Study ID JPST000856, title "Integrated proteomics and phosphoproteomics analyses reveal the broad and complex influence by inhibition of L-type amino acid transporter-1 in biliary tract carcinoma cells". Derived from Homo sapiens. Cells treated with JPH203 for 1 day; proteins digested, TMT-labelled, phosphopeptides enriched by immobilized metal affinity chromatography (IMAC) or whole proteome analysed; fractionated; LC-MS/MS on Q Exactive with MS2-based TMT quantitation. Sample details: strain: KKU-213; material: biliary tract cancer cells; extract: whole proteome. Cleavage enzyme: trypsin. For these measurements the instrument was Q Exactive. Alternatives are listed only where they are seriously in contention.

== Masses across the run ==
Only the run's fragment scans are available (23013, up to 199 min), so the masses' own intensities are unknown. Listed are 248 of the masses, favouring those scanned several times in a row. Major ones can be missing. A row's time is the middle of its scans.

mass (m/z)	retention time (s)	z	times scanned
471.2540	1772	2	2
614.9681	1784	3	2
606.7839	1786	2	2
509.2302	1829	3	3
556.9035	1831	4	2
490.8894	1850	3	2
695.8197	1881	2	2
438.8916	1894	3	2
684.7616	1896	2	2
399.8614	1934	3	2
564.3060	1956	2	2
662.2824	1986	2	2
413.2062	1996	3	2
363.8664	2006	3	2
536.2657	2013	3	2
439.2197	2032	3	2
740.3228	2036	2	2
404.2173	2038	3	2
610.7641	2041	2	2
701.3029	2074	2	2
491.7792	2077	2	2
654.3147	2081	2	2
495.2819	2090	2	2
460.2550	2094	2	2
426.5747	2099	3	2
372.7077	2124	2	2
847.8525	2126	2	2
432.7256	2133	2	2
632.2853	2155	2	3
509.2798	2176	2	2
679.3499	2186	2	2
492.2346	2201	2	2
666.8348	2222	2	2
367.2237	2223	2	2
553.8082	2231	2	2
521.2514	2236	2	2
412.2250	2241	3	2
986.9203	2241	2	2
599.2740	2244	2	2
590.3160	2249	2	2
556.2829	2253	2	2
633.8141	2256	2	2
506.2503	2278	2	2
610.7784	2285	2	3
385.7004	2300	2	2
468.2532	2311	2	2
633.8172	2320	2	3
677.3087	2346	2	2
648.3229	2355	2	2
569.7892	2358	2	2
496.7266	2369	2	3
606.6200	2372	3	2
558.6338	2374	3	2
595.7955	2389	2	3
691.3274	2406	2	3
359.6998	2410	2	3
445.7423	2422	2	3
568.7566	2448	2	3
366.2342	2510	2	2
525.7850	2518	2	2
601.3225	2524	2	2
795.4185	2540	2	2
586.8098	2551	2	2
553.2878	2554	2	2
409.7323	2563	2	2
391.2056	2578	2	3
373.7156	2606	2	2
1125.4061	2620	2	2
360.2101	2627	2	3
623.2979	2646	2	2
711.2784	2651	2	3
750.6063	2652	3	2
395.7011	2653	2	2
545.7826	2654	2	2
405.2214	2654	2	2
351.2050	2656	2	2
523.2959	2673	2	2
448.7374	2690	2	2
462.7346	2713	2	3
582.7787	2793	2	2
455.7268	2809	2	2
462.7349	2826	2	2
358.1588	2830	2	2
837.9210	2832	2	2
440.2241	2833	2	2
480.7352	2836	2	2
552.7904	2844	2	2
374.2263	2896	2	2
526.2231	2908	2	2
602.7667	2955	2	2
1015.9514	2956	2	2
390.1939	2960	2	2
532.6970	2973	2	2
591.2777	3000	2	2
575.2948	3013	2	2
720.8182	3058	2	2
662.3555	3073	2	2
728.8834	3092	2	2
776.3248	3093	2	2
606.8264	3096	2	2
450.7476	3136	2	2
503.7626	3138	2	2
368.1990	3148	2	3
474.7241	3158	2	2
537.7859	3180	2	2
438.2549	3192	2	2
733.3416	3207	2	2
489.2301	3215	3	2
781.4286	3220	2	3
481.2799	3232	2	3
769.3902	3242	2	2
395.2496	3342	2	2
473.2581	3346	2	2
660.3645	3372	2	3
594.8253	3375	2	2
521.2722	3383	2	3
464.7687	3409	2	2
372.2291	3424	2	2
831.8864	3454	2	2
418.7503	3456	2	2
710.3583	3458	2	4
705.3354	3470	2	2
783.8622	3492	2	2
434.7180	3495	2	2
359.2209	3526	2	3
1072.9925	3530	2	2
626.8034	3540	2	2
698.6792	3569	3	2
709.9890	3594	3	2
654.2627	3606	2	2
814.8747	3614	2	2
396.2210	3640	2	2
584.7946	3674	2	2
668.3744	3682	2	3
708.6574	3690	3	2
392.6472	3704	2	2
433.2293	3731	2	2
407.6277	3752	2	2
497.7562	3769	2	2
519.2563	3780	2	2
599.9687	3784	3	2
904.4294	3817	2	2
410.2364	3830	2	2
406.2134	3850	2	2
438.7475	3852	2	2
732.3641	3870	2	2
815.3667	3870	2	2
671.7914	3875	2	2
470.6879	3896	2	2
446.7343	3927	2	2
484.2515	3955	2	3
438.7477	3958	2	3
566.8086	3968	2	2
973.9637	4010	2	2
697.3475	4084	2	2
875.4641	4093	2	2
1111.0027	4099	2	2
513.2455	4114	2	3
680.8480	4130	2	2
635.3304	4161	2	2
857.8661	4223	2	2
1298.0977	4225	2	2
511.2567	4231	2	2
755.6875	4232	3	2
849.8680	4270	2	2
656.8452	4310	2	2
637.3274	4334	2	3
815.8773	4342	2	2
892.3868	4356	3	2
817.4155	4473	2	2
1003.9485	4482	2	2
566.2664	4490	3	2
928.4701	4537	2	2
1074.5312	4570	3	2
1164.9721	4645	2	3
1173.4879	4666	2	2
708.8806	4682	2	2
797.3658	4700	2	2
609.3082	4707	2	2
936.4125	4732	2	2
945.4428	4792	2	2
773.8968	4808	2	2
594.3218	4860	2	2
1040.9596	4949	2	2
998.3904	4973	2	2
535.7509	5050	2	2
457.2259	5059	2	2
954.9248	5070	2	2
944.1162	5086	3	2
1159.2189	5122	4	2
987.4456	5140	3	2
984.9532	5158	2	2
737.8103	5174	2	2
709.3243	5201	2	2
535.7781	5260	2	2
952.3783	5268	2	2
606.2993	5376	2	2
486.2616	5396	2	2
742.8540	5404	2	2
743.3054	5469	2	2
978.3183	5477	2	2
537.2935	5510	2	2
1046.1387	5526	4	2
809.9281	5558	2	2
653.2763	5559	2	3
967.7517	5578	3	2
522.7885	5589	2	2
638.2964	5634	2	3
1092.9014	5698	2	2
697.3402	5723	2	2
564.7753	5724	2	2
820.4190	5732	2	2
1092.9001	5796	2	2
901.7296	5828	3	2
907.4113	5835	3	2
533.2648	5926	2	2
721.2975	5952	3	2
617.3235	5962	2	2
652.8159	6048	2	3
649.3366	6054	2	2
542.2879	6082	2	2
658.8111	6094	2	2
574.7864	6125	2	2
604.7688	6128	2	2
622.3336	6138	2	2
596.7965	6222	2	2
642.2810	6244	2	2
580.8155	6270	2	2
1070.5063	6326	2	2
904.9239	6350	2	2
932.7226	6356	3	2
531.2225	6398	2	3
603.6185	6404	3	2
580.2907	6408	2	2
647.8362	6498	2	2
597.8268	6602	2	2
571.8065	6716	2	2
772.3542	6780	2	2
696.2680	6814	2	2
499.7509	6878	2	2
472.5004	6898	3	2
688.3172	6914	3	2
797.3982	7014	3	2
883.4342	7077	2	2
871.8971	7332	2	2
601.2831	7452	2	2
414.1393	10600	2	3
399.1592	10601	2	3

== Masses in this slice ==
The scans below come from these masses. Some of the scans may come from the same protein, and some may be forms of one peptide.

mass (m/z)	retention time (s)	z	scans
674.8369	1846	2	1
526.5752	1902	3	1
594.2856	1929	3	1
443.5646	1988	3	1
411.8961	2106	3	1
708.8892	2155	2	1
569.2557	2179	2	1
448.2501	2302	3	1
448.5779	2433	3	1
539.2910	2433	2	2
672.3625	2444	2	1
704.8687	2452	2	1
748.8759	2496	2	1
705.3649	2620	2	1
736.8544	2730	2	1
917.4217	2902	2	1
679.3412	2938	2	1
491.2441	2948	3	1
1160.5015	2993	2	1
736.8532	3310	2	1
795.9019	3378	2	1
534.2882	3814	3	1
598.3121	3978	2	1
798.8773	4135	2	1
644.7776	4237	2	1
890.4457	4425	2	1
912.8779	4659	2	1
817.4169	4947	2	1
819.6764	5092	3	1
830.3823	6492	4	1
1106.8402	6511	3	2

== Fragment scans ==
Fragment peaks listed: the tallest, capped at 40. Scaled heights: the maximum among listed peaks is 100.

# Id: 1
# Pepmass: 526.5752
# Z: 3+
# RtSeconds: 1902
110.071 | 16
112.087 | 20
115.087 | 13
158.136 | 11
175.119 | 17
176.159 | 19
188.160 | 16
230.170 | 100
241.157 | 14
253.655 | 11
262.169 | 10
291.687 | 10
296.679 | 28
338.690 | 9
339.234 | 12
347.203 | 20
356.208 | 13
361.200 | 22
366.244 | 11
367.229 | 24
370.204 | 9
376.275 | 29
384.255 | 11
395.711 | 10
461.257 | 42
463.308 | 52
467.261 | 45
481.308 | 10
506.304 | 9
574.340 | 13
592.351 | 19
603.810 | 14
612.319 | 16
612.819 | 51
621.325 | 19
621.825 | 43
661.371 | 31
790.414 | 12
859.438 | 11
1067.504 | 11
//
Best hit: [TMT6plex]-HRS[Phospho]ES[Phospho]ESK[TMT6plex], very likely, 95%; else [TMT6plex]-HRS[Phospho]ESES[Phospho]K[TMT6plex], long shot, 5%
Source protein: Serine/arginine repetitive matrix protein 2 (SRRM2, Q9UQ35)
Assigned peaks (top candidate): y1 376.275; y2 463.308; y3 592.351; y3++ 296.679; b1 367.229; b2++ 262.169; y3-H2O 574.340; y4-H3PO4 661.371; y5-H3PO4 790.414; y5-H3PO4++ 395.711; b2-NH3 506.304; b2-NH3++ 253.655; b4-H3PO4++ 361.200; a1 339.234; immonium H 110.071; immonium R-NH3 112.087; cleaved tag 230.170

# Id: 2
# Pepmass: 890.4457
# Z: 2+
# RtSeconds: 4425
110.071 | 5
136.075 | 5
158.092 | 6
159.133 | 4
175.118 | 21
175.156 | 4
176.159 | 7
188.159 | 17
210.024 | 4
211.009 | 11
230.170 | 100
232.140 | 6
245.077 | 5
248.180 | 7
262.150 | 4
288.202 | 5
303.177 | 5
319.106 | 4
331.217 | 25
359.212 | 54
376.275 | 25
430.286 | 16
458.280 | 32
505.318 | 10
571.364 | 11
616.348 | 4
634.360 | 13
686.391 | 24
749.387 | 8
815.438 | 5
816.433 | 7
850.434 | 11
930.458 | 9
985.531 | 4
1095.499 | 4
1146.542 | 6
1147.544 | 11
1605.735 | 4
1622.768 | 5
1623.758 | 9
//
Best hit: [TMT6plex]-EVLDEDTDEEK[TMT6plex], near certain, 99%
Source protein: Rab GTPase-activating protein 1 (RABGAP1, Q9Y3P9)
Assigned peaks: y1 376.275; y2 505.318; y3 634.360; y4 749.387; y5 850.434; b1 359.212; b2 458.280; b3 571.364; b4 686.391; b5 815.438; b6 930.458; b8 1146.542; y3-H2O 616.348; a1 331.217; a2 430.286; internal DE 245.077; cleaved tag 230.170

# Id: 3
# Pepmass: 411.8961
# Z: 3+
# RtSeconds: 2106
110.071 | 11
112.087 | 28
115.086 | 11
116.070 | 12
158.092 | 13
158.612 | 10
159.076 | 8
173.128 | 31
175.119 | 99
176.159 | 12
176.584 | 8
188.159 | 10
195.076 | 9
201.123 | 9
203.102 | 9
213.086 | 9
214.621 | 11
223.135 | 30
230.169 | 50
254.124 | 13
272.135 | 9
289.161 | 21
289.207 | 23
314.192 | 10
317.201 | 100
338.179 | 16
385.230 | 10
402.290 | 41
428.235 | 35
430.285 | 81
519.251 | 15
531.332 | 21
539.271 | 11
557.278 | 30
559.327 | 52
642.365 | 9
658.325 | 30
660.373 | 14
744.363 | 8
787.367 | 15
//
Best hit: [TMT6plex]-SLETENRR, near certain, 99%
Source protein: Keratin, type I cytoskeletal 18 (KRT18, P05783) (or a close relative)
Assigned peaks: y1 175.119; y3++ 223.135; y5++ 338.179; b1 317.201; b2 430.285; b3 559.327; b4 660.373; y1-NH3 158.092; y2-NH3 314.192; y3-NH3 428.235; y3-NH3++ 214.621; y4-NH3 557.278; y5-NH3 658.325; y6-NH3 787.367; b4-H2O 642.365; a1 289.207; a2 402.290; a3 531.332; immonium R-NH3 112.087; cleaved tag 230.169

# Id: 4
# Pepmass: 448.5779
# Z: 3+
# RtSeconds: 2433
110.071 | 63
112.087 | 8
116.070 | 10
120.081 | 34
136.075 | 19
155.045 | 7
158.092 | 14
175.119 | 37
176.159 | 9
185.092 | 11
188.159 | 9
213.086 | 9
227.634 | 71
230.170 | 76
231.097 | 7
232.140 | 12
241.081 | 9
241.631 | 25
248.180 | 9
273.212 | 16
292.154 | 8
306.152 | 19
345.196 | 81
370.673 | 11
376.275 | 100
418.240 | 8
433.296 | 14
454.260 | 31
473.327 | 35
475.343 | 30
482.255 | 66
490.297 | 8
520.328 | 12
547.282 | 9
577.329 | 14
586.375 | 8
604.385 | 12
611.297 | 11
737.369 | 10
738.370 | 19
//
Best hit: [TMT6plex]-N[Deamidated]HEEEVK[TMT6plex], near certain, 99%
Source protein: Keratin, type I cytoskeletal 18 (KRT18, P05783) (or a close relative)
Assigned peaks: y1 376.275; y2 475.343; y3 604.385; b1 345.196; b2 482.255; b2++ 241.631; b3 611.297; b3++ 306.152; b4++ 370.673; y3-H2O 586.375; a2 454.260; immonium H 110.071; cleaved tag 230.170

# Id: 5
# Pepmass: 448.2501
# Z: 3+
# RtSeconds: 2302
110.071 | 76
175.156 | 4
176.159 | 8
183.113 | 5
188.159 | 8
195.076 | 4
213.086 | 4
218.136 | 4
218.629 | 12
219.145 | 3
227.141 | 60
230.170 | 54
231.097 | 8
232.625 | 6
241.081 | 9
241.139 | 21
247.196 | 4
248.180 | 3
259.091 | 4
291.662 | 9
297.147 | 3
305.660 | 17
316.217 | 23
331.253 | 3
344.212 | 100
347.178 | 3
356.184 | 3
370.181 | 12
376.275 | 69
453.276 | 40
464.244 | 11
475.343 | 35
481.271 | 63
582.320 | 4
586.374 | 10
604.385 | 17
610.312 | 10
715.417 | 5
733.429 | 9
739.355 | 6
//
Against scan 4, the neutral mass is about 0.98 Da lighter. Shared peaks include scan 4's y1, y2 and y3. Moved by the same mass, divided by the ion's charge: that scan's b1 to 344.212, b2 to 481.271, b2++ to 241.139, b3 to 610.312, b3++ to 305.660.
Best hit: [TMT6plex]-NHEEEVK[TMT6plex], near certain, 99%
Source protein: Keratin, type I cytoskeletal 18 (KRT18, P05783) (or a close relative)
Assigned peaks: y1 376.275; y2 475.343; y3 604.385; y4 733.429; b1 344.212; b2 481.271; b2++ 241.139; b3 610.312; b3++ 305.660; b4 739.355; b4++ 370.181; y3-H2O 586.374; y4-H2O 715.417; b2-NH3 464.244; b2-NH3++ 232.625; b3-NH3++ 297.147; a1 316.217; a2 453.276; a3 582.320; internal EE-CO 231.097; internal EE-H2O 241.081; internal EE 259.091; immonium H 110.071; cleaved tag 230.170

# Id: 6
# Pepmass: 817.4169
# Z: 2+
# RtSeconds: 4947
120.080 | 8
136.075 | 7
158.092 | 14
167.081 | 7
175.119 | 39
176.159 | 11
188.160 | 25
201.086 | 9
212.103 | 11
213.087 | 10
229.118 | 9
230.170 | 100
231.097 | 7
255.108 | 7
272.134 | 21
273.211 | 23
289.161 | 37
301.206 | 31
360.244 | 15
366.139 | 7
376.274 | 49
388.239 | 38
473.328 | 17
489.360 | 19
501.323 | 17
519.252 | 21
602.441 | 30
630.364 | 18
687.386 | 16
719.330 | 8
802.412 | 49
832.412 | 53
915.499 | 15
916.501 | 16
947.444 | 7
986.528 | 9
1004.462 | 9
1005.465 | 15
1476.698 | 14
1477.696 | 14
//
Best hit: [TMT6plex]-ASLEGN[Deamidated]LAETENR, near certain, 99%
Source protein: Keratin, type I cytoskeletal 17 (KRT17, Q04695) (or a close relative), a common contaminant
Assigned peaks: y1 175.119; y2 289.161; y4 519.252; y6 719.330; y7 832.412; y8 947.444; y9 1004.462; b1 301.206; b2 388.239; b3 501.323; b4 630.364; b5 687.386; b6 802.412; b7 915.499; b8 986.528; y1-NH3 158.092; y2-NH3 272.134; a1 273.211; a2 360.244; a3 473.328; internal AE 201.086; internal ET-H2O 213.087; internal N[Deamidated]L 229.118; internal ET 231.097; cleaved tag 230.170; b7 M+1 916.501

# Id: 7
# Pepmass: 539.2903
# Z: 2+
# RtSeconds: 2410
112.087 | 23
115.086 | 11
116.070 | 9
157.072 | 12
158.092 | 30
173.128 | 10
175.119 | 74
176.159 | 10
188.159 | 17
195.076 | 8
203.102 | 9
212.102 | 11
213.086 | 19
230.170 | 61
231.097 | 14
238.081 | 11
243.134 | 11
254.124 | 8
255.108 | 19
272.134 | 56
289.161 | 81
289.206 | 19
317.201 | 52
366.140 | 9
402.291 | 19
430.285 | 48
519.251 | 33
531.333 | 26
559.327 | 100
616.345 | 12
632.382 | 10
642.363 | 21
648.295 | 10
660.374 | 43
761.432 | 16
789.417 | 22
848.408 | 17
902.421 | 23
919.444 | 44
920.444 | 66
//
Compared with scan 3, the neutral mass is about 156.10 Da lighter. The peaks in common include that scan's b1, b2, b3, b4 and y1.
Best hit: [TMT6plex]-SLETENR, near certain, 99%
Source protein: Keratin, type I cytoskeletal 18 (KRT18, P05783) (or a close relative)
Assigned peaks: y1 175.119; y2 289.161; y4 519.251; y5 648.295; b1 317.201; b2 430.285; b3 559.327; b4 660.374; b5 789.417; y1-NH3 158.092; y2-NH3 272.134; b4-H2O 642.363; a1 289.206; a2 402.291; a3 531.333; a4 632.382; internal ET-CO 203.102; internal ET-H2O 213.086; internal ET 231.097; internal LE 243.134; immonium R-NH3 112.087; cleaved tag 230.170

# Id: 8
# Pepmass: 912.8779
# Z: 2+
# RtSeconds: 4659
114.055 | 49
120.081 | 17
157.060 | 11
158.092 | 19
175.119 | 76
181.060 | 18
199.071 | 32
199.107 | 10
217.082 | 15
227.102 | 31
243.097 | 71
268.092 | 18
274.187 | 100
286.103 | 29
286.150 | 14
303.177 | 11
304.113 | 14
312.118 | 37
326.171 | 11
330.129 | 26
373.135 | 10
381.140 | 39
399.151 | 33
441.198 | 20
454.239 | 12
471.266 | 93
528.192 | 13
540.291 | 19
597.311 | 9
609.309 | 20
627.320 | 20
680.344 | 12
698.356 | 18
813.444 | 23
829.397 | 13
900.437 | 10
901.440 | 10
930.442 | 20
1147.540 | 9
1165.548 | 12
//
Best hit: no peptide assigned

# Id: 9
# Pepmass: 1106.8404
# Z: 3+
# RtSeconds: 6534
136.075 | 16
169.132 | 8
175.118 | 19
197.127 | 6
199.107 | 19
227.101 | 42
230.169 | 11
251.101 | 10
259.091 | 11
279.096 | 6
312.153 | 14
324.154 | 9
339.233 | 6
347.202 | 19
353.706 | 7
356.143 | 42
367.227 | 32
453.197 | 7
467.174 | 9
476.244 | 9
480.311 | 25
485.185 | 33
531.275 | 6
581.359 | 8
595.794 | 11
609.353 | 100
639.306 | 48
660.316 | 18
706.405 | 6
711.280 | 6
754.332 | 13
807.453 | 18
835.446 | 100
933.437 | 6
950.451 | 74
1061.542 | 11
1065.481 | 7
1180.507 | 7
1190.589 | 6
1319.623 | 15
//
Best hit: [TMT6plex]-HLEPEPEEEIIAEDYDDDPVDYEATR, near certain, 99%
Source protein: Polyglutamine-binding protein 1 (PQBP1, O60828)
Assigned peaks: y1 175.118; y3 347.202; y4 476.244; y5 639.306; y6 754.332; y8 950.451; y9 1065.481; y10 1180.507; b1 367.227; b2 480.311; b3 609.353; b4 706.405; b4++ 353.706; b5 835.446; b7 1061.542; b7++ 531.275; b8 1190.589; b8++ 595.794; b9 1319.623; b9++ 660.316; a1 339.233; a3 581.359; a5 807.453; internal PV-CO 169.132; internal PV 197.127; internal EP-CO 199.107; internal EP 227.101; internal DY-CO 251.101; internal EE 259.091; internal DY 279.096; internal DPV 312.153; internal PEP 324.154; internal EPE 356.143; internal EPEP 453.197; internal EPEE 485.185; internal PEPEEE 711.280; immonium Y 136.075; cleaved tag 230.169

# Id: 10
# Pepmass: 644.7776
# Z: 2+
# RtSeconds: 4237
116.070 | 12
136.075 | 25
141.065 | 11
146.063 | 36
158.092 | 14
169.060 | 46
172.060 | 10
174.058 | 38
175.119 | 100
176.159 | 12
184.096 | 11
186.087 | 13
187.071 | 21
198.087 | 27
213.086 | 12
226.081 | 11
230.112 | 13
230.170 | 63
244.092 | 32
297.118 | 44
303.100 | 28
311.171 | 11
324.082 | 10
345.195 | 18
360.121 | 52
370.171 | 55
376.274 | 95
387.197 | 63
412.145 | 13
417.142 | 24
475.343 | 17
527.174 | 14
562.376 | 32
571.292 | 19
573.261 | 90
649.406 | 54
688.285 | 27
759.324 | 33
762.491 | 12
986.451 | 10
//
Best hit: [Acetyl]-MEGGLADGEPDR, near certain, 99%
Source protein: Oxysterol-binding protein-related protein 8 (OSBPL8, Q9BZF1)
Assigned peaks: y1 175.119; y3 387.197; y5 573.261; y6 688.285; y7 759.324; y10 986.451; b1 174.058; b2 303.100; b3 360.121; b4 417.142; y1-NH3 158.092; y3-NH3 370.171; a1 146.063; internal EG-H2O 169.060; internal EG 187.071; internal PD 213.086; internal EGG-H2O 226.081; internal EGG 244.092

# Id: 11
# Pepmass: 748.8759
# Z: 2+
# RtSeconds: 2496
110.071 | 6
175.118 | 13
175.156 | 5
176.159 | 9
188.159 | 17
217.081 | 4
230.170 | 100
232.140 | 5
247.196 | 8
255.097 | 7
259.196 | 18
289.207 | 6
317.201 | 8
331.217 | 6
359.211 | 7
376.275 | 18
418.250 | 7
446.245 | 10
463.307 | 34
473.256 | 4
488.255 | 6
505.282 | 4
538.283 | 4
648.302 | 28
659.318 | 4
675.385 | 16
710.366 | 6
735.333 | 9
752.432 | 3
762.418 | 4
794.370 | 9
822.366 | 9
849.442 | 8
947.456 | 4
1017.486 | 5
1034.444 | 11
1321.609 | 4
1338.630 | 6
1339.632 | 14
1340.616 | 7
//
Best hit: [TMT6plex]-SESDSSPDSK[TMT6plex], near certain, 99%
Source protein: Serine/arginine repetitive matrix protein 2 (SRRM2, Q9UQ35)
Assigned peaks: y1 376.275; y2 463.307; y4 675.385; y5 762.418; y6 849.442; b1 317.201; b2 446.245; b4 648.302; b5 735.333; b6 822.366; b8 1034.444; y7-NH3 947.456; a1 289.207; a2 418.250; a3 505.282; a6 794.370; cleaved tag 230.170

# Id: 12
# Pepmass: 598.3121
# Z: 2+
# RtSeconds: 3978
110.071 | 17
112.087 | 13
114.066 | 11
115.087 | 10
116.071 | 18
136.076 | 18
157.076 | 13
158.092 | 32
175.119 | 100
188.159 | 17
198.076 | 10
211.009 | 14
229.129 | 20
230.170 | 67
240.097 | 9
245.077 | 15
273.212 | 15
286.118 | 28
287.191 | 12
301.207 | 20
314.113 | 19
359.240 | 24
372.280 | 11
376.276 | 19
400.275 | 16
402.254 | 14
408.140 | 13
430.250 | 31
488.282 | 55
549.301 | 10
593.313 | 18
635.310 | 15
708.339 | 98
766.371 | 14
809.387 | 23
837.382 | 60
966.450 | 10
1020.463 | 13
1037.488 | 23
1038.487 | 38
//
Best hit: [TMT6plex]-AQ[Deamidated]YDELAR, near certain, 99%
Source protein: Keratin, type I cytoskeletal 18 (KRT18, P05783) (or a close relative)
Assigned peaks: y1 175.119; y3 359.240; y4 488.282; y6 766.371; b1 301.207; b2 430.250; b3 593.313; b4 708.339; b5 837.382; y1-NH3 158.092; y2-NH3 229.129; a1 273.212; a2 402.254; a5 809.387; internal DE 245.077; internal Q[Deamidated]YD 408.140; immonium R-NH3 112.087; immonium Y 136.076; cleaved tag 230.170

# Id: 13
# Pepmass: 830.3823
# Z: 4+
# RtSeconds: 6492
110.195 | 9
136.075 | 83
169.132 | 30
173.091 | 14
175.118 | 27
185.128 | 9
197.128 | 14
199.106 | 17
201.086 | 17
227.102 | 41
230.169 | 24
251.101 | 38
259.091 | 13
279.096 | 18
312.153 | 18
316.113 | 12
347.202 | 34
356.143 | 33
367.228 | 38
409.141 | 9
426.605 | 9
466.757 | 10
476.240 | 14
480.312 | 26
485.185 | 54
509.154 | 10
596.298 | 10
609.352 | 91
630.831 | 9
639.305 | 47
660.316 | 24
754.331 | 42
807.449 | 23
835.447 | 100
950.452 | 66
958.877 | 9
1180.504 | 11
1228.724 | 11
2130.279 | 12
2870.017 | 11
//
The same neutral mass as scan 9, at another charge. Recurring here: scan 9's b9++, y1, y3, y4, y5, y6, y8 and y10.
Best hit: [TMT6plex]-HLEPEPEEEIIAEDYDDDPVDYEATR, near certain, 99%
Source protein: Polyglutamine-binding protein 1 (PQBP1, O60828)
Assigned peaks: y1 175.118; y3 347.202; y4 476.240; y5 639.305; y6 754.331; y8 950.452; y10 1180.504; b1 367.228; b2 480.312; b3 609.352; b5 835.447; b6++ 466.757; b9++ 660.316; a5 807.449; internal PV-CO 169.132; internal AT 173.091; internal IA 185.128; internal PV 197.128; internal EP-CO 199.106; internal AE 201.086; internal EP 227.102; internal DY-CO 251.101; internal EE 259.091; internal DY 279.096; internal DPV 312.153; internal AED 316.113; internal EPE 356.143; internal EPEE 485.185; immonium Y 136.075; cleaved tag 230.169

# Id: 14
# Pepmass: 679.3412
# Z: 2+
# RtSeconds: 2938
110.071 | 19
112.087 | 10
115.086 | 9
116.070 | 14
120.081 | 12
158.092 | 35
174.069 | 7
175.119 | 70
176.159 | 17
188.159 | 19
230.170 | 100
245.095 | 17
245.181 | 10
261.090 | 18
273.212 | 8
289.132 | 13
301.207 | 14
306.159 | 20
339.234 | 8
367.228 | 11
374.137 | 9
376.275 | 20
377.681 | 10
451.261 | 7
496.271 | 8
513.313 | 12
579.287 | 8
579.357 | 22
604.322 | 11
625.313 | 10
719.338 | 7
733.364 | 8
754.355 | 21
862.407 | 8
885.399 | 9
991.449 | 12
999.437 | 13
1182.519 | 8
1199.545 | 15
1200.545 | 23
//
Best hit: [TMT6plex]-HEEEMNALR, near certain, 99%
Source protein: Keratin, type I cytoskeletal 17 (KRT17, Q04695) (or a close relative), a common contaminant
Assigned peaks: y1 175.119; y5 604.322; y6 733.364; y7 862.407; y8 991.449; b1 367.228; b2 496.271; b3 625.313; b4 754.355; b4++ 377.681; b5 885.399; b6 999.437; y1-NH3 158.092; a1 339.234; immonium H 110.071; immonium R-NH3 112.087; cleaved tag 230.170

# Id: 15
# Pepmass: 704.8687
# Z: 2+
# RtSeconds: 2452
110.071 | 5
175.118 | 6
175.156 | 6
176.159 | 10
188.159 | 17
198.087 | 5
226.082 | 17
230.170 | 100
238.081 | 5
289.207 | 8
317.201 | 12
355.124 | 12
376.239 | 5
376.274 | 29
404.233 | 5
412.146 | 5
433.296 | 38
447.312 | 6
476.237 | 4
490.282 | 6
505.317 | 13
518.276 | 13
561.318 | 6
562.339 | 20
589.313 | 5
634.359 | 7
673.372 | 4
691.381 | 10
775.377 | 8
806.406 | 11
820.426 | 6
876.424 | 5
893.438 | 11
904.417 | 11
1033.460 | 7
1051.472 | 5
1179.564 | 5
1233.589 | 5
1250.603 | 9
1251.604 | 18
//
Best hit: [TMT6plex]-SSNADAEEK[TMT6plex], near certain, 99%
Source protein: Polyglutamine-binding protein 1 (PQBP1, O60828)
Assigned peaks: y1 376.274; y2 505.317; y3 634.359; y5 820.426; b1 317.201; b2 404.233; b3 518.276; b4 589.313; b6 775.377; b7 904.417; b8 1033.460; a1 289.207; a2 376.239; a3 490.282; a4 561.318; a7 876.424; cleaved tag 230.170

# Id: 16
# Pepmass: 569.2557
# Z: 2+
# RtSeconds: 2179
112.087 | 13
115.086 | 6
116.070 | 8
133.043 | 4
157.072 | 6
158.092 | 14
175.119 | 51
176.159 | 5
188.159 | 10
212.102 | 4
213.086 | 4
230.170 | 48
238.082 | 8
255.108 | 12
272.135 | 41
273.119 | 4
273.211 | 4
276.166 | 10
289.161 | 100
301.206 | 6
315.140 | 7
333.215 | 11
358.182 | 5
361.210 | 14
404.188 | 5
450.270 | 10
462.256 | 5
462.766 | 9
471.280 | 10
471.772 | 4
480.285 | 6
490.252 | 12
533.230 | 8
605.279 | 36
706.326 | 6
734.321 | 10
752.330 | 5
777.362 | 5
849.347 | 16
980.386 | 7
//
Best hit: [TMT6plex]-MEDEN[Deamidated]NR, near certain, 99%
Source protein: Protein HEXIM1 (HEXIM1, O94992)
Assigned peaks: y1 175.119; y2 289.161; y3 404.188; y4 533.230; b1 361.210; b2 490.252; b3 605.279; b4 734.321; b5 849.347; y1-NH3 158.092; y2-NH3 272.135; a1 333.215; a2 462.256; a4 706.326; immonium R-NH3 112.087; cleaved tag 230.170

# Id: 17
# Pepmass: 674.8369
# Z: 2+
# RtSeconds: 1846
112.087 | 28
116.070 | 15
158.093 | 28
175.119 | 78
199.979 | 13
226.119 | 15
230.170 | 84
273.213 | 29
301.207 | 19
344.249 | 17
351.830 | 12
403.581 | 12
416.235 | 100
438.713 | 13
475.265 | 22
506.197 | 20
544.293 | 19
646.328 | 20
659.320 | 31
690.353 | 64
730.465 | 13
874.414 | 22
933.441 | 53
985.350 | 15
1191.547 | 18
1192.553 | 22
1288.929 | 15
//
Best hit: [TMT6plex]-AN[Deamidated]QDTNTAQR, near certain, 99%
Source protein: Ras GTPase-activating-like protein IQGAP3 (IQGAP3, Q86VI3)
Assigned peaks: y1 175.119; y4 475.265; y6 690.353; y8 933.441; b1 301.207; b2 416.235; b3 544.293; b4 659.320; b6 874.414; y1-NH3 158.093; a1 273.213; immonium R-NH3 112.087; cleaved tag 230.170

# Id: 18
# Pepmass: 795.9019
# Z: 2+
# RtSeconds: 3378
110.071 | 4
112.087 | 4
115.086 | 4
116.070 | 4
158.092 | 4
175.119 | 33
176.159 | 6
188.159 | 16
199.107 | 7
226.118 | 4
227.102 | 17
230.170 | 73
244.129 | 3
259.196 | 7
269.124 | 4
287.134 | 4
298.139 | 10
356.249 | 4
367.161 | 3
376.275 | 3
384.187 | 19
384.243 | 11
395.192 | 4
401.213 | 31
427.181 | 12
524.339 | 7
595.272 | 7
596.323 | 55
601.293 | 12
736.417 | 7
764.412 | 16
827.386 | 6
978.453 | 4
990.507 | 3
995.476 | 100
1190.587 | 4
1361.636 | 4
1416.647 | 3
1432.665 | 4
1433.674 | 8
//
Best hit: [TMT6plex]-PGPDPAPEAEPER, near certain, 99%
Source protein: Protein FAM83H (FAM83H, Q6ZRV2)
Assigned peaks: y1 175.119; y3 401.213; y5 601.293; y7 827.386; y9 995.476; b2 384.243; b4 596.323; b6 764.412; b8 990.507; b10 1190.587; y1-NH3 158.092; y2-NH3 287.134; y3-NH3 384.187; y9-NH3 978.453; y11-H2O++ 595.272; a2 356.249; a6 736.417; internal PE-CO 199.107; internal PE 227.102; internal APE 298.139; internal GPDP 367.161; internal PAPE 395.192; internal PEAE 427.181; immonium R-NH3 112.087; cleaved tag 230.170

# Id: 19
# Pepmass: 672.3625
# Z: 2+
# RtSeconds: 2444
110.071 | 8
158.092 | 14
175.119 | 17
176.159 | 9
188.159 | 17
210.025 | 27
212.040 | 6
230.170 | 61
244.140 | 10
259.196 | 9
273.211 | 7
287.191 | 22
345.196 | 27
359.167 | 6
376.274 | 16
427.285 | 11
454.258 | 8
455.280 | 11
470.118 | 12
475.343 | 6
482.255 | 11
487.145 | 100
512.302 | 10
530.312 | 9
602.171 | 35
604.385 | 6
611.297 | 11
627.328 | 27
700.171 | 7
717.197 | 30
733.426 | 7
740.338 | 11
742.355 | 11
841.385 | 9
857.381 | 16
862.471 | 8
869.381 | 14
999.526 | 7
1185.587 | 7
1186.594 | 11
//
The same neutral mass as scan 4, at another charge and at about the same time. The peaks in common include that scan's b1, b2, b3, y1, y2 and y3.
Best hit: [TMT6plex]-N[Deamidated]HEEEVK[TMT6plex], near certain, 99%
Source protein: Keratin, type I cytoskeletal 18 (KRT18, P05783) (or a close relative)
Assigned peaks: y1 376.274; y2 475.343; y3 604.385; y4 733.426; y5 862.471; y6 999.526; b1 345.196; b2 482.255; b3 611.297; b4 740.338; b5 869.381; a2 454.258; a5 841.385; immonium H 110.071; cleaved tag 230.170

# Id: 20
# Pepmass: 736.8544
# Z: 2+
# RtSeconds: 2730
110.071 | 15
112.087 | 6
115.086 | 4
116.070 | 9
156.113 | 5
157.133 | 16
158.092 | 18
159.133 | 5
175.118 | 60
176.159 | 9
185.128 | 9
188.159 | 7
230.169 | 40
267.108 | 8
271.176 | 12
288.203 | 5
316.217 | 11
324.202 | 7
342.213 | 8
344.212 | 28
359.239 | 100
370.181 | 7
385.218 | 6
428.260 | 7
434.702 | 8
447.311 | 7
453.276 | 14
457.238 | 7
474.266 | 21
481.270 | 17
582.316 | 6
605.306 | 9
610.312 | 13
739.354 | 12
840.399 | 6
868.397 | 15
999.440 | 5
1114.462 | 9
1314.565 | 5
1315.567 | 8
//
Best hit: [TMT6plex]-NHEEEMN[Deamidated]ALR, near certain, 99%
Source protein: Keratin, type I cytoskeletal 17 (KRT17, Q04695) (or a close relative), a common contaminant
Assigned peaks: y1 175.118; y2 288.203; y3 359.239; y4 474.266; y5 605.306; b1 344.212; b2 481.270; b3 610.312; b4 739.354; b5 868.397; b5++ 434.702; b6 999.440; b7 1114.462; y1-NH3 158.092; y2-NH3 271.176; y3-NH3 342.213; y4-NH3 457.238; a1 316.217; a2 453.276; a3 582.316; a5 840.399; internal AL-CO 157.133; internal AL 185.128; internal HE 267.108; immonium H 110.071; immonium R-NH3 112.087; cleaved tag 230.169

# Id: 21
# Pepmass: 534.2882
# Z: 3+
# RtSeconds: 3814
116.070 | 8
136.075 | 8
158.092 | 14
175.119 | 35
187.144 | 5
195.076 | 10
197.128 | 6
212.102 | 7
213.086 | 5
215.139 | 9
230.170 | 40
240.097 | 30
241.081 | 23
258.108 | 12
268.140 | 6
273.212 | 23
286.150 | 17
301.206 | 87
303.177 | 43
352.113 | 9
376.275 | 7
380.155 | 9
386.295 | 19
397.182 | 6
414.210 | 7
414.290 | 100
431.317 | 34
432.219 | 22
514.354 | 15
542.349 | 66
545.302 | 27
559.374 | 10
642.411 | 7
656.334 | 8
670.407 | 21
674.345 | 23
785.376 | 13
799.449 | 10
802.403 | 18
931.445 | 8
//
Best hit: [TMT6plex]-ALQQEQEIEQR, near certain, 99%
Source protein: Transcriptional repressor p66-alpha (GATAD2A, Q86YP4) (or a close relative)
Assigned peaks: y1 175.119; y2 303.177; y3 432.219; y4 545.302; y5 674.345; y6 802.403; y7 931.445; b1 301.206; b2 414.290; b3 542.349; b4 670.407; b5 799.449; y1-NH3 158.092; y2-NH3 286.150; y3-H2O 414.210; y5-H2O 656.334; y6-NH3 785.376; a1 273.212; a2 386.295; a3 514.354; a4 642.411; internal QE-H2O 240.097; internal QE 258.108; cleaved tag 230.170

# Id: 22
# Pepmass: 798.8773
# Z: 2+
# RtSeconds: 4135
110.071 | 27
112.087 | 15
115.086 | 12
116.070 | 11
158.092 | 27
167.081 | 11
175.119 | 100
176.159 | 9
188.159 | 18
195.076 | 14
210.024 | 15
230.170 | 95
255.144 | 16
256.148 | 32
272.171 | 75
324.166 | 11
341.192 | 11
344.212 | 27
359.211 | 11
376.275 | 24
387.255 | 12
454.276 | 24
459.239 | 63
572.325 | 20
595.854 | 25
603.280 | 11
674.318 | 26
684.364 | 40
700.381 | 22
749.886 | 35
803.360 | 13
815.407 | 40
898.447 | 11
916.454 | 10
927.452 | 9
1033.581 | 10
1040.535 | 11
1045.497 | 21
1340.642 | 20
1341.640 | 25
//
Best hit: [TMT6plex]-NDLQDTEIS[Phospho]PR, near certain, 99%
Source protein: E3 ubiquitin-protein ligase RAD18 (RAD18, Q9NS91)
Assigned peaks: y1 175.119; y2 272.171; b1 344.212; b2 459.239; b3 572.325; b4 700.381; b5 815.407; b6 916.454; b7 1045.497; y1-NH3 158.092; y2-NH3 255.144; y3-H3PO4 341.192; y4-H3PO4 454.276; y6-H3PO4 684.364; y8-H3PO4 927.452; y9-H3PO4 1040.535; b6-H2O 898.447; parent-H3PO4++ 749.886; immonium R-NH3 112.087; cleaved tag 230.170

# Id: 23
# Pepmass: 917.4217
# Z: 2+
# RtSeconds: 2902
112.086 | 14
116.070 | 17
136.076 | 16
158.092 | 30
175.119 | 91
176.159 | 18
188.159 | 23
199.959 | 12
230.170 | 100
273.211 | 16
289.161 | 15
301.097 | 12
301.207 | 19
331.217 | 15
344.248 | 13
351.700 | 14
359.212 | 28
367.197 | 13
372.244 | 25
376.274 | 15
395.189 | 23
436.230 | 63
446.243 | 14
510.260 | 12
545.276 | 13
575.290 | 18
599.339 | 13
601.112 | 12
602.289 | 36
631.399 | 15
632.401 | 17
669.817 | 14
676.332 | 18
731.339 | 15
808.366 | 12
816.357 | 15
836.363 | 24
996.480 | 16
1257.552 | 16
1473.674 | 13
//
Best hit: [TMT6plex]-ESETC[Carbamidomethyl]PPAEPSENR picked at isotope +2, near certain, 99%
Source protein: Fibrosin-1-like protein (FBRSL1, Q9HCM7)
Assigned peaks: y1 175.119; y2 289.161; y5 602.289; y9 996.480; y11 1257.552; b1 359.212; b2 446.243; b3 575.290; b4 676.332; b5 836.363; y1-NH3 158.092; a1 331.217; a5 808.366; internal PPAE 395.189; immonium R-NH3 112.086; cleaved tag 230.170

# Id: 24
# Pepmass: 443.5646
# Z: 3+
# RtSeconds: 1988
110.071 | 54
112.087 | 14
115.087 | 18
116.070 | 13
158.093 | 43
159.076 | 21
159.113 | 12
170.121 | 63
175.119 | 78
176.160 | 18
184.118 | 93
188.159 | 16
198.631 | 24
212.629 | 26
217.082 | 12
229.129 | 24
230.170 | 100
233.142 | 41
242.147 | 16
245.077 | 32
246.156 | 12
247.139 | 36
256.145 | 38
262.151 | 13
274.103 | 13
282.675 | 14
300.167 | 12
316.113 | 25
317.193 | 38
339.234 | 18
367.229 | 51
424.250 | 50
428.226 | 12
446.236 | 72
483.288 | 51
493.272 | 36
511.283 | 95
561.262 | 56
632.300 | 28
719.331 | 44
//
Best hit: [TMT6plex]-HGSVSADEAAR, near certain, 99%
Source protein: Ceroid-lipofuscinosis neuronal protein 6 (CLN6, Q9NWW5)
Assigned peaks: y1 175.119; y2 246.156; y3 317.193; y4 446.236; y5 561.262; y6 632.300; y7 719.331; b1 367.229; b1++ 184.118; b2 424.250; b2++ 212.629; b3 511.283; b3++ 256.145; y1-NH3 158.093; y2-NH3 229.129; y3-NH3 300.167; y4-H2O 428.226; b3-H2O 493.272; b3-H2O++ 247.139; a1 339.234; a3 483.288; internal SA 159.076; internal DE-CO 217.082; internal DE 245.077; internal SAD 274.103; internal ADE 316.113; immonium H 110.071; immonium R-NH3 112.087; cleaved tag 230.170

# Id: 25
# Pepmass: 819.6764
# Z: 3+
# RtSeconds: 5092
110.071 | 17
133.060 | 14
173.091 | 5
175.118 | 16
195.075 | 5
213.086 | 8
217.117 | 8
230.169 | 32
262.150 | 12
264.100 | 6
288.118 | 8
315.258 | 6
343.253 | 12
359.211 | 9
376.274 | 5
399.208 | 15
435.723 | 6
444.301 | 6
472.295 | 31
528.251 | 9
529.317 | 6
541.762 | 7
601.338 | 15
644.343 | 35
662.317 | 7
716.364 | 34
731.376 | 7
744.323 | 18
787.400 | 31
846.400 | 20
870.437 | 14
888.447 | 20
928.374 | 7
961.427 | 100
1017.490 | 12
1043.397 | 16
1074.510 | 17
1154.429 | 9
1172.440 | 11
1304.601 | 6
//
Best hit: [TMT6plex]-LEGDSDDLLEDS[Phospho]DSEEHSR, near certain, 98%
Source protein: Dual E2 ubiquitin-conjugating enzyme/E3 ubiquitin-protein ligase BIRC6 (BIRC6, Q9NR09)
Assigned peaks: y1 175.118; y2 262.150; y3 399.208; y4 528.251; y6 744.323; b1 343.253; b2 472.295; b3 529.317; b4 644.343; b5 731.376; b6 846.400; b7 961.427; b8 1074.510; y8-H3PO4 928.374; y9-H3PO4 1043.397; y10-H3PO4 1172.440; a1 315.258; a2 444.301; immonium H 110.071; cleaved tag 230.169

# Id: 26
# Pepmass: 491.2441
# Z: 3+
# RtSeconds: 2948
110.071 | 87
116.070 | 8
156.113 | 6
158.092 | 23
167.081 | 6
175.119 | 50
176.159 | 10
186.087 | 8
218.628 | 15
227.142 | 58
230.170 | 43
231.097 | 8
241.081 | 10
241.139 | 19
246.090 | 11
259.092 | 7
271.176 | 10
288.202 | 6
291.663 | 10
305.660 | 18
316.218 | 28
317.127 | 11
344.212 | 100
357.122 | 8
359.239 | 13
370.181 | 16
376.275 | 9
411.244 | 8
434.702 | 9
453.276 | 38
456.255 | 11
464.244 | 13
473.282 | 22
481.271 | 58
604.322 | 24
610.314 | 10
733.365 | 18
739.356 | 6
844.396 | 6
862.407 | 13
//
Relative to scan 20, this peptide measures about 0.98 Da lighter. Shared peaks include scan 20's b1, b2, b3, b4, b5++, y1, y2 and y3. Shifted by that mass: that scan's y4 to 473.282, y5 to 604.322.
Best hit: [TMT6plex]-NHEEEMNALR, near certain, 99%
Source protein: Keratin, type I cytoskeletal 17 (KRT17, Q04695) (or a close relative), a common contaminant
Assigned peaks: y1 175.119; y2 288.202; y3 359.239; y4 473.282; y5 604.322; y6 733.365; y7 862.407; b1 344.212; b2 481.271; b2++ 241.139; b3 610.314; b3++ 305.660; b4 739.356; b4++ 370.181; b5++ 434.702; y1-NH3 158.092; y2-NH3 271.176; y4-NH3 456.255; y7-H2O 844.396; b2-NH3 464.244; a1 316.218; a2 453.276; internal NA 186.087; internal EE-CO 231.097; internal EE-H2O 241.081; internal MN 246.090; internal EE 259.092; internal MNA 317.127; immonium H 110.071; cleaved tag 230.170

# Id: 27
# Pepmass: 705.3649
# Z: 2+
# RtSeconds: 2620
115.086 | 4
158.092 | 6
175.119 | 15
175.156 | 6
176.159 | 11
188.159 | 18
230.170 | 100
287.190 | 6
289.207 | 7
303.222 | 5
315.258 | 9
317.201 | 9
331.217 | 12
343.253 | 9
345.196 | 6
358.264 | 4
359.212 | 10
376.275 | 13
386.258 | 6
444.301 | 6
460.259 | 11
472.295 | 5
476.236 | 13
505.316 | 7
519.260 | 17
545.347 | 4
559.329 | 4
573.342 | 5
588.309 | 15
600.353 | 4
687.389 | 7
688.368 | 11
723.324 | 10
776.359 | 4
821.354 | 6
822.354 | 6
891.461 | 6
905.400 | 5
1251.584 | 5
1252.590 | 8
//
Relative to scan 15, this peptide measures about 0.99 Da heavier. The peaks in common include scan 15's b1, y1 and y2. Moved by the same mass: scan 15's b3 to 519.260, b6 to 776.359, b7 to 905.400.
Best hit: [TMT6plex]-SSN[Deamidated]ADAEEK[TMT6plex], near certain, 98%
Source protein: Polyglutamine-binding protein 1 (PQBP1, O60828)
Assigned peaks: y1 376.275; y2 505.316; y6 891.461; b1 317.201; b3 519.260; b6 776.359; b7 905.400; y1-H2O 358.264; y4-H2O 687.389; y4-NH3 688.368; a1 289.207; cleaved tag 230.170

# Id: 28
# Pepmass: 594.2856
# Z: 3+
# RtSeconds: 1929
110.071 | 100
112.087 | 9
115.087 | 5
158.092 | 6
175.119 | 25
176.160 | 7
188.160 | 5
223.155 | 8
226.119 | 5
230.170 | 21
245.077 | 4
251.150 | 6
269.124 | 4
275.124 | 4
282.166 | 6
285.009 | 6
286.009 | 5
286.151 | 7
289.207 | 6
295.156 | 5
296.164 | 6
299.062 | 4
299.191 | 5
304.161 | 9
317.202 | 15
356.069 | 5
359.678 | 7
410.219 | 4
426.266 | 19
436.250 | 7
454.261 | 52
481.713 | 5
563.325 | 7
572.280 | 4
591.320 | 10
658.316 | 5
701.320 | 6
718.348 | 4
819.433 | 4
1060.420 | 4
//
Best hit: [TMT6plex]-SHHLDEDEERER, near certain, 99%
Source protein: BTB/POZ domain-containing adapter for CUL3-mediated RhoA degradation protein 3 (KCTD10, Q9H3F6)
Assigned peaks: y1 175.119; y2 304.161; y4++ 295.156; y5 718.348; y5++ 359.678; y7++ 481.713; b1 317.202; b2 454.261; b3 591.320; b3++ 296.164; b5 819.433; b5++ 410.219; y1-NH3 158.092; y2-H2O 286.151; y4-NH3 572.280; y5-NH3 701.320; y8-NH3 1060.420; b2-H2O 436.250; a1 289.207; a2 426.266; a3 563.325; internal HL-CO 223.155; internal DE 245.077; internal HL 251.150; internal HH 275.124; immonium H 110.071; immonium R-NH3 112.087; cleaved tag 230.170

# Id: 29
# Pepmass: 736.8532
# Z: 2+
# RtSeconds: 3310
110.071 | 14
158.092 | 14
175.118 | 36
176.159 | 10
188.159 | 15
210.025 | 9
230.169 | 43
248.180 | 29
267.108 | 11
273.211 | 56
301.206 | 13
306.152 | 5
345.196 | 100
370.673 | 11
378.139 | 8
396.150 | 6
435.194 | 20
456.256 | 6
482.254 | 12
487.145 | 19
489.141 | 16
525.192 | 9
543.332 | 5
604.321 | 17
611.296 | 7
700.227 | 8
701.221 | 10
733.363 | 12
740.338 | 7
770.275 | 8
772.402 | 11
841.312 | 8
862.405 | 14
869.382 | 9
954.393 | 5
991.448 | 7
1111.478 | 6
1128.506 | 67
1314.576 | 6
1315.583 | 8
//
Compared with scan 26, this peptide measures about 0.98 Da heavier. Recurring here: that scan's y1, y5, y6 and y7. Shifted by that mass, divided by the ion's charge: scan 26's b1 to 345.196, b2 to 482.254, b3 to 611.296, b4 to 740.338, b5++ to 435.194.
Best hit: [TMT6plex]-N[Deamidated]HEEEMNALR, near certain, 99%
Source protein: Keratin, type I cytoskeletal 17 (KRT17, Q04695) (or a close relative), a common contaminant
Assigned peaks: y1 175.118; y5 604.321; y6 733.363; y7 862.405; y8 991.448; y9 1128.506; b1 345.196; b2 482.254; b3 611.296; b4 740.338; b5 869.382; b5++ 435.194; y1-NH3 158.092; y4-NH3 456.256; y9-NH3 1111.478; internal HE 267.108; internal HEE-H2O 378.139; internal HEE 396.150; internal HEEE 525.192; immonium H 110.071; cleaved tag 230.169

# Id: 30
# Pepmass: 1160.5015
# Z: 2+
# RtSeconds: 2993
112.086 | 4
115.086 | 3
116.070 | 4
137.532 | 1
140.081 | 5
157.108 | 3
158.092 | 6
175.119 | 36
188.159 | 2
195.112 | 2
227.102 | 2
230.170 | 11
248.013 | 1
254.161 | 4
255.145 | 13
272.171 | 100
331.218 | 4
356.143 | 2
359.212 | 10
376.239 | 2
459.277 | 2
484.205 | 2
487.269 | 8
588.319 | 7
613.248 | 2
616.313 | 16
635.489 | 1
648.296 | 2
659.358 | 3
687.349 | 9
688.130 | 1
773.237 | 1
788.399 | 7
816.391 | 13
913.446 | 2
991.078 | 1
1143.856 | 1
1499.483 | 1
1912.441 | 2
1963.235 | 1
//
Best hit: [TMT6plex]-EQEAEPEEQEEDSSSDPR, near certain, 99%
Source protein: Microfibrillar-associated protein 1 (MFAP1, P55081)
Assigned peaks: y1 175.119; y2 272.171; y6 648.296; b1 359.212; b2 487.269; b3 616.313; b4 687.349; b5 816.391; b6 913.446; y1-H2O 157.108; y1-NH3 158.092; y2-H2O 254.161; y2-NH3 255.145; a1 331.218; a2 459.277; a3 588.319; a4 659.358; a5 788.399; internal EP 227.102; internal EPE 356.143; internal PEEQ 484.205; internal PEEQE 613.248; immonium R-NH3 112.086; cleaved tag 230.170

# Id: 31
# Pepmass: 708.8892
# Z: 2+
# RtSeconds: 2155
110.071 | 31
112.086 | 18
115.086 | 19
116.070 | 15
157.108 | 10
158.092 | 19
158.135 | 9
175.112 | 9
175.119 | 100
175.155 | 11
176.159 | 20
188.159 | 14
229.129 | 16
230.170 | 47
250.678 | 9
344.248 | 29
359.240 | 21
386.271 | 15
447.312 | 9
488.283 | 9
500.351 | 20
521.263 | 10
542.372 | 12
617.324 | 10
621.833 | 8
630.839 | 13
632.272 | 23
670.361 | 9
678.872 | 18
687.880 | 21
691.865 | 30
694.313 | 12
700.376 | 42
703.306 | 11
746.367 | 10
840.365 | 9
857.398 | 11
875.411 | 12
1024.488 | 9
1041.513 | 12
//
Best hit: [TMT6plex]-RREEEELAR, near certain, 99%
Source protein: GRB10-interacting GYF protein 2 (GIGYF2, Q6Y7W6)
Assigned peaks: y1 175.119; y3 359.240; y4 488.283; y5 617.324; y6 746.367; y7 875.411; b1 386.271; b2 542.372; b8++ 621.833; y1-H2O 157.108; y1-NH3 158.092; y2-NH3 229.129; y7-H2O 857.398; b6-NH3 1041.513; b6-NH3++ 521.263; parent-NH3++ 700.376; immonium R-NH3 112.086; cleaved tag 230.170

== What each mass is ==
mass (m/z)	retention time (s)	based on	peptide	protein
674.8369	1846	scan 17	[TMT6plex]-AN[Deamidated]QDTNTAQR	IQGAP3
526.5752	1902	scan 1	[TMT6plex]-HRS[Phospho]ES[Phospho]ESK[TMT6plex] (site uncertain)	SRRM2
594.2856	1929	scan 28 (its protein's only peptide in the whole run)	[TMT6plex]-SHHLDEDEERER	KCTD10 (rests on one peptide)
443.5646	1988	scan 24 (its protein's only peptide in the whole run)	[TMT6plex]-HGSVSADEAAR	CLN6 (rests on one peptide)
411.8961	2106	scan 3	[TMT6plex]-SLETENRR	KRT18 (or a close relative)
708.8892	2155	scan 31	[TMT6plex]-RREEEELAR	GIGYF2
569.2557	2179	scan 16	[TMT6plex]-MEDEN[Deamidated]NR	HEXIM1
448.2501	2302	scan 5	[TMT6plex]-NHEEEVK[TMT6plex]	KRT18 (or a close relative)
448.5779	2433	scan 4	[TMT6plex]-N[Deamidated]HEEEVK[TMT6plex]	KRT18 (or a close relative)
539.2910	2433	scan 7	[TMT6plex]-SLETENR	KRT18 (or a close relative)
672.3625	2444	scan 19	[TMT6plex]-N[Deamidated]HEEEVK[TMT6plex]	KRT18 (or a close relative)
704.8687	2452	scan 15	[TMT6plex]-SSNADAEEK[TMT6plex]	PQBP1
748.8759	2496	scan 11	[TMT6plex]-SESDSSPDSK[TMT6plex]	SRRM2
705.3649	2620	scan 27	[TMT6plex]-SSN[Deamidated]ADAEEK[TMT6plex]	PQBP1
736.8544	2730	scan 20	[TMT6plex]-NHEEEMN[Deamidated]ALR	KRT17 (or a close relative), a contaminant
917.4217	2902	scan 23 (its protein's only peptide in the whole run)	[TMT6plex]-ESETC[Carbamidomethyl]PPAEPSENR picked at isotope +2	FBRSL1 (rests on one peptide)
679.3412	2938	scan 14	[TMT6plex]-HEEEMNALR	KRT17 (or a close relative), a contaminant
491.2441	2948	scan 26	[TMT6plex]-NHEEEMNALR	KRT17 (or a close relative), a contaminant
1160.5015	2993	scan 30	[TMT6plex]-EQEAEPEEQEEDSSSDPR	MFAP1
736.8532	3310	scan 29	[TMT6plex]-N[Deamidated]HEEEMNALR	KRT17 (or a close relative), a contaminant
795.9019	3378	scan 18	[TMT6plex]-PGPDPAPEAEPER	FAM83H
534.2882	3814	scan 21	[TMT6plex]-ALQQEQEIEQR	GATAD2A (or a close relative)
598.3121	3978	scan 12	[TMT6plex]-AQ[Deamidated]YDELAR	KRT18 (or a close relative)
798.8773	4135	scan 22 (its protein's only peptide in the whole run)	[TMT6plex]-NDLQDTEIS[Phospho]PR	RAD18 (rests on one peptide)
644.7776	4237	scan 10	[Acetyl]-MEGGLADGEPDR	OSBPL8
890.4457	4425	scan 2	[TMT6plex]-EVLDEDTDEEK[TMT6plex]	RABGAP1
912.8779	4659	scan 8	unknown	-
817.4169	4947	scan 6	[TMT6plex]-ASLEGN[Deamidated]LAETENR	KRT17 (or a close relative), a contaminant
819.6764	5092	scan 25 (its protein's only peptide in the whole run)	[TMT6plex]-LEGDSDDLLEDS[Phospho]DSEEHSR	BIRC6 (rests on one peptide)
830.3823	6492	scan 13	[TMT6plex]-HLEPEPEEEIIAEDYDDDPVDYEATR	PQBP1
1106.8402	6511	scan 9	[TMT6plex]-HLEPEPEEEIIAEDYDDDPVDYEATR	PQBP1

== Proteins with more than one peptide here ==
- Scans 1 and 11: 2 peptides of Serine/arginine repetitive matrix protein 2 (SRRM2, Q9UQ35). These scans cover residues 218-225 and 1557-1566 of its 2752 residues.
- Scans 3, 4, 5, 7, 12 and 19: 4 peptides of Keratin, type I cytoskeletal 18 (KRT18, P05783). These scans cover residues 100-107, 216-222 and 254-261 of its 430 residues.
- Scans 6, 14, 20, 26 and 29: 3 peptides of Keratin, type I cytoskeletal 17 (KRT17, Q04695), a common contaminant. These scans cover residues 221-230 and 322-334 of its 432 residues. 2 of the peptides could also come from a close relative.
- Scans 9, 13, 15 and 27: 2 peptides of Polyglutamine-binding protein 1 (PQBP1, O60828). These scans cover residues 19-44 and 94-102 of its 265 residues.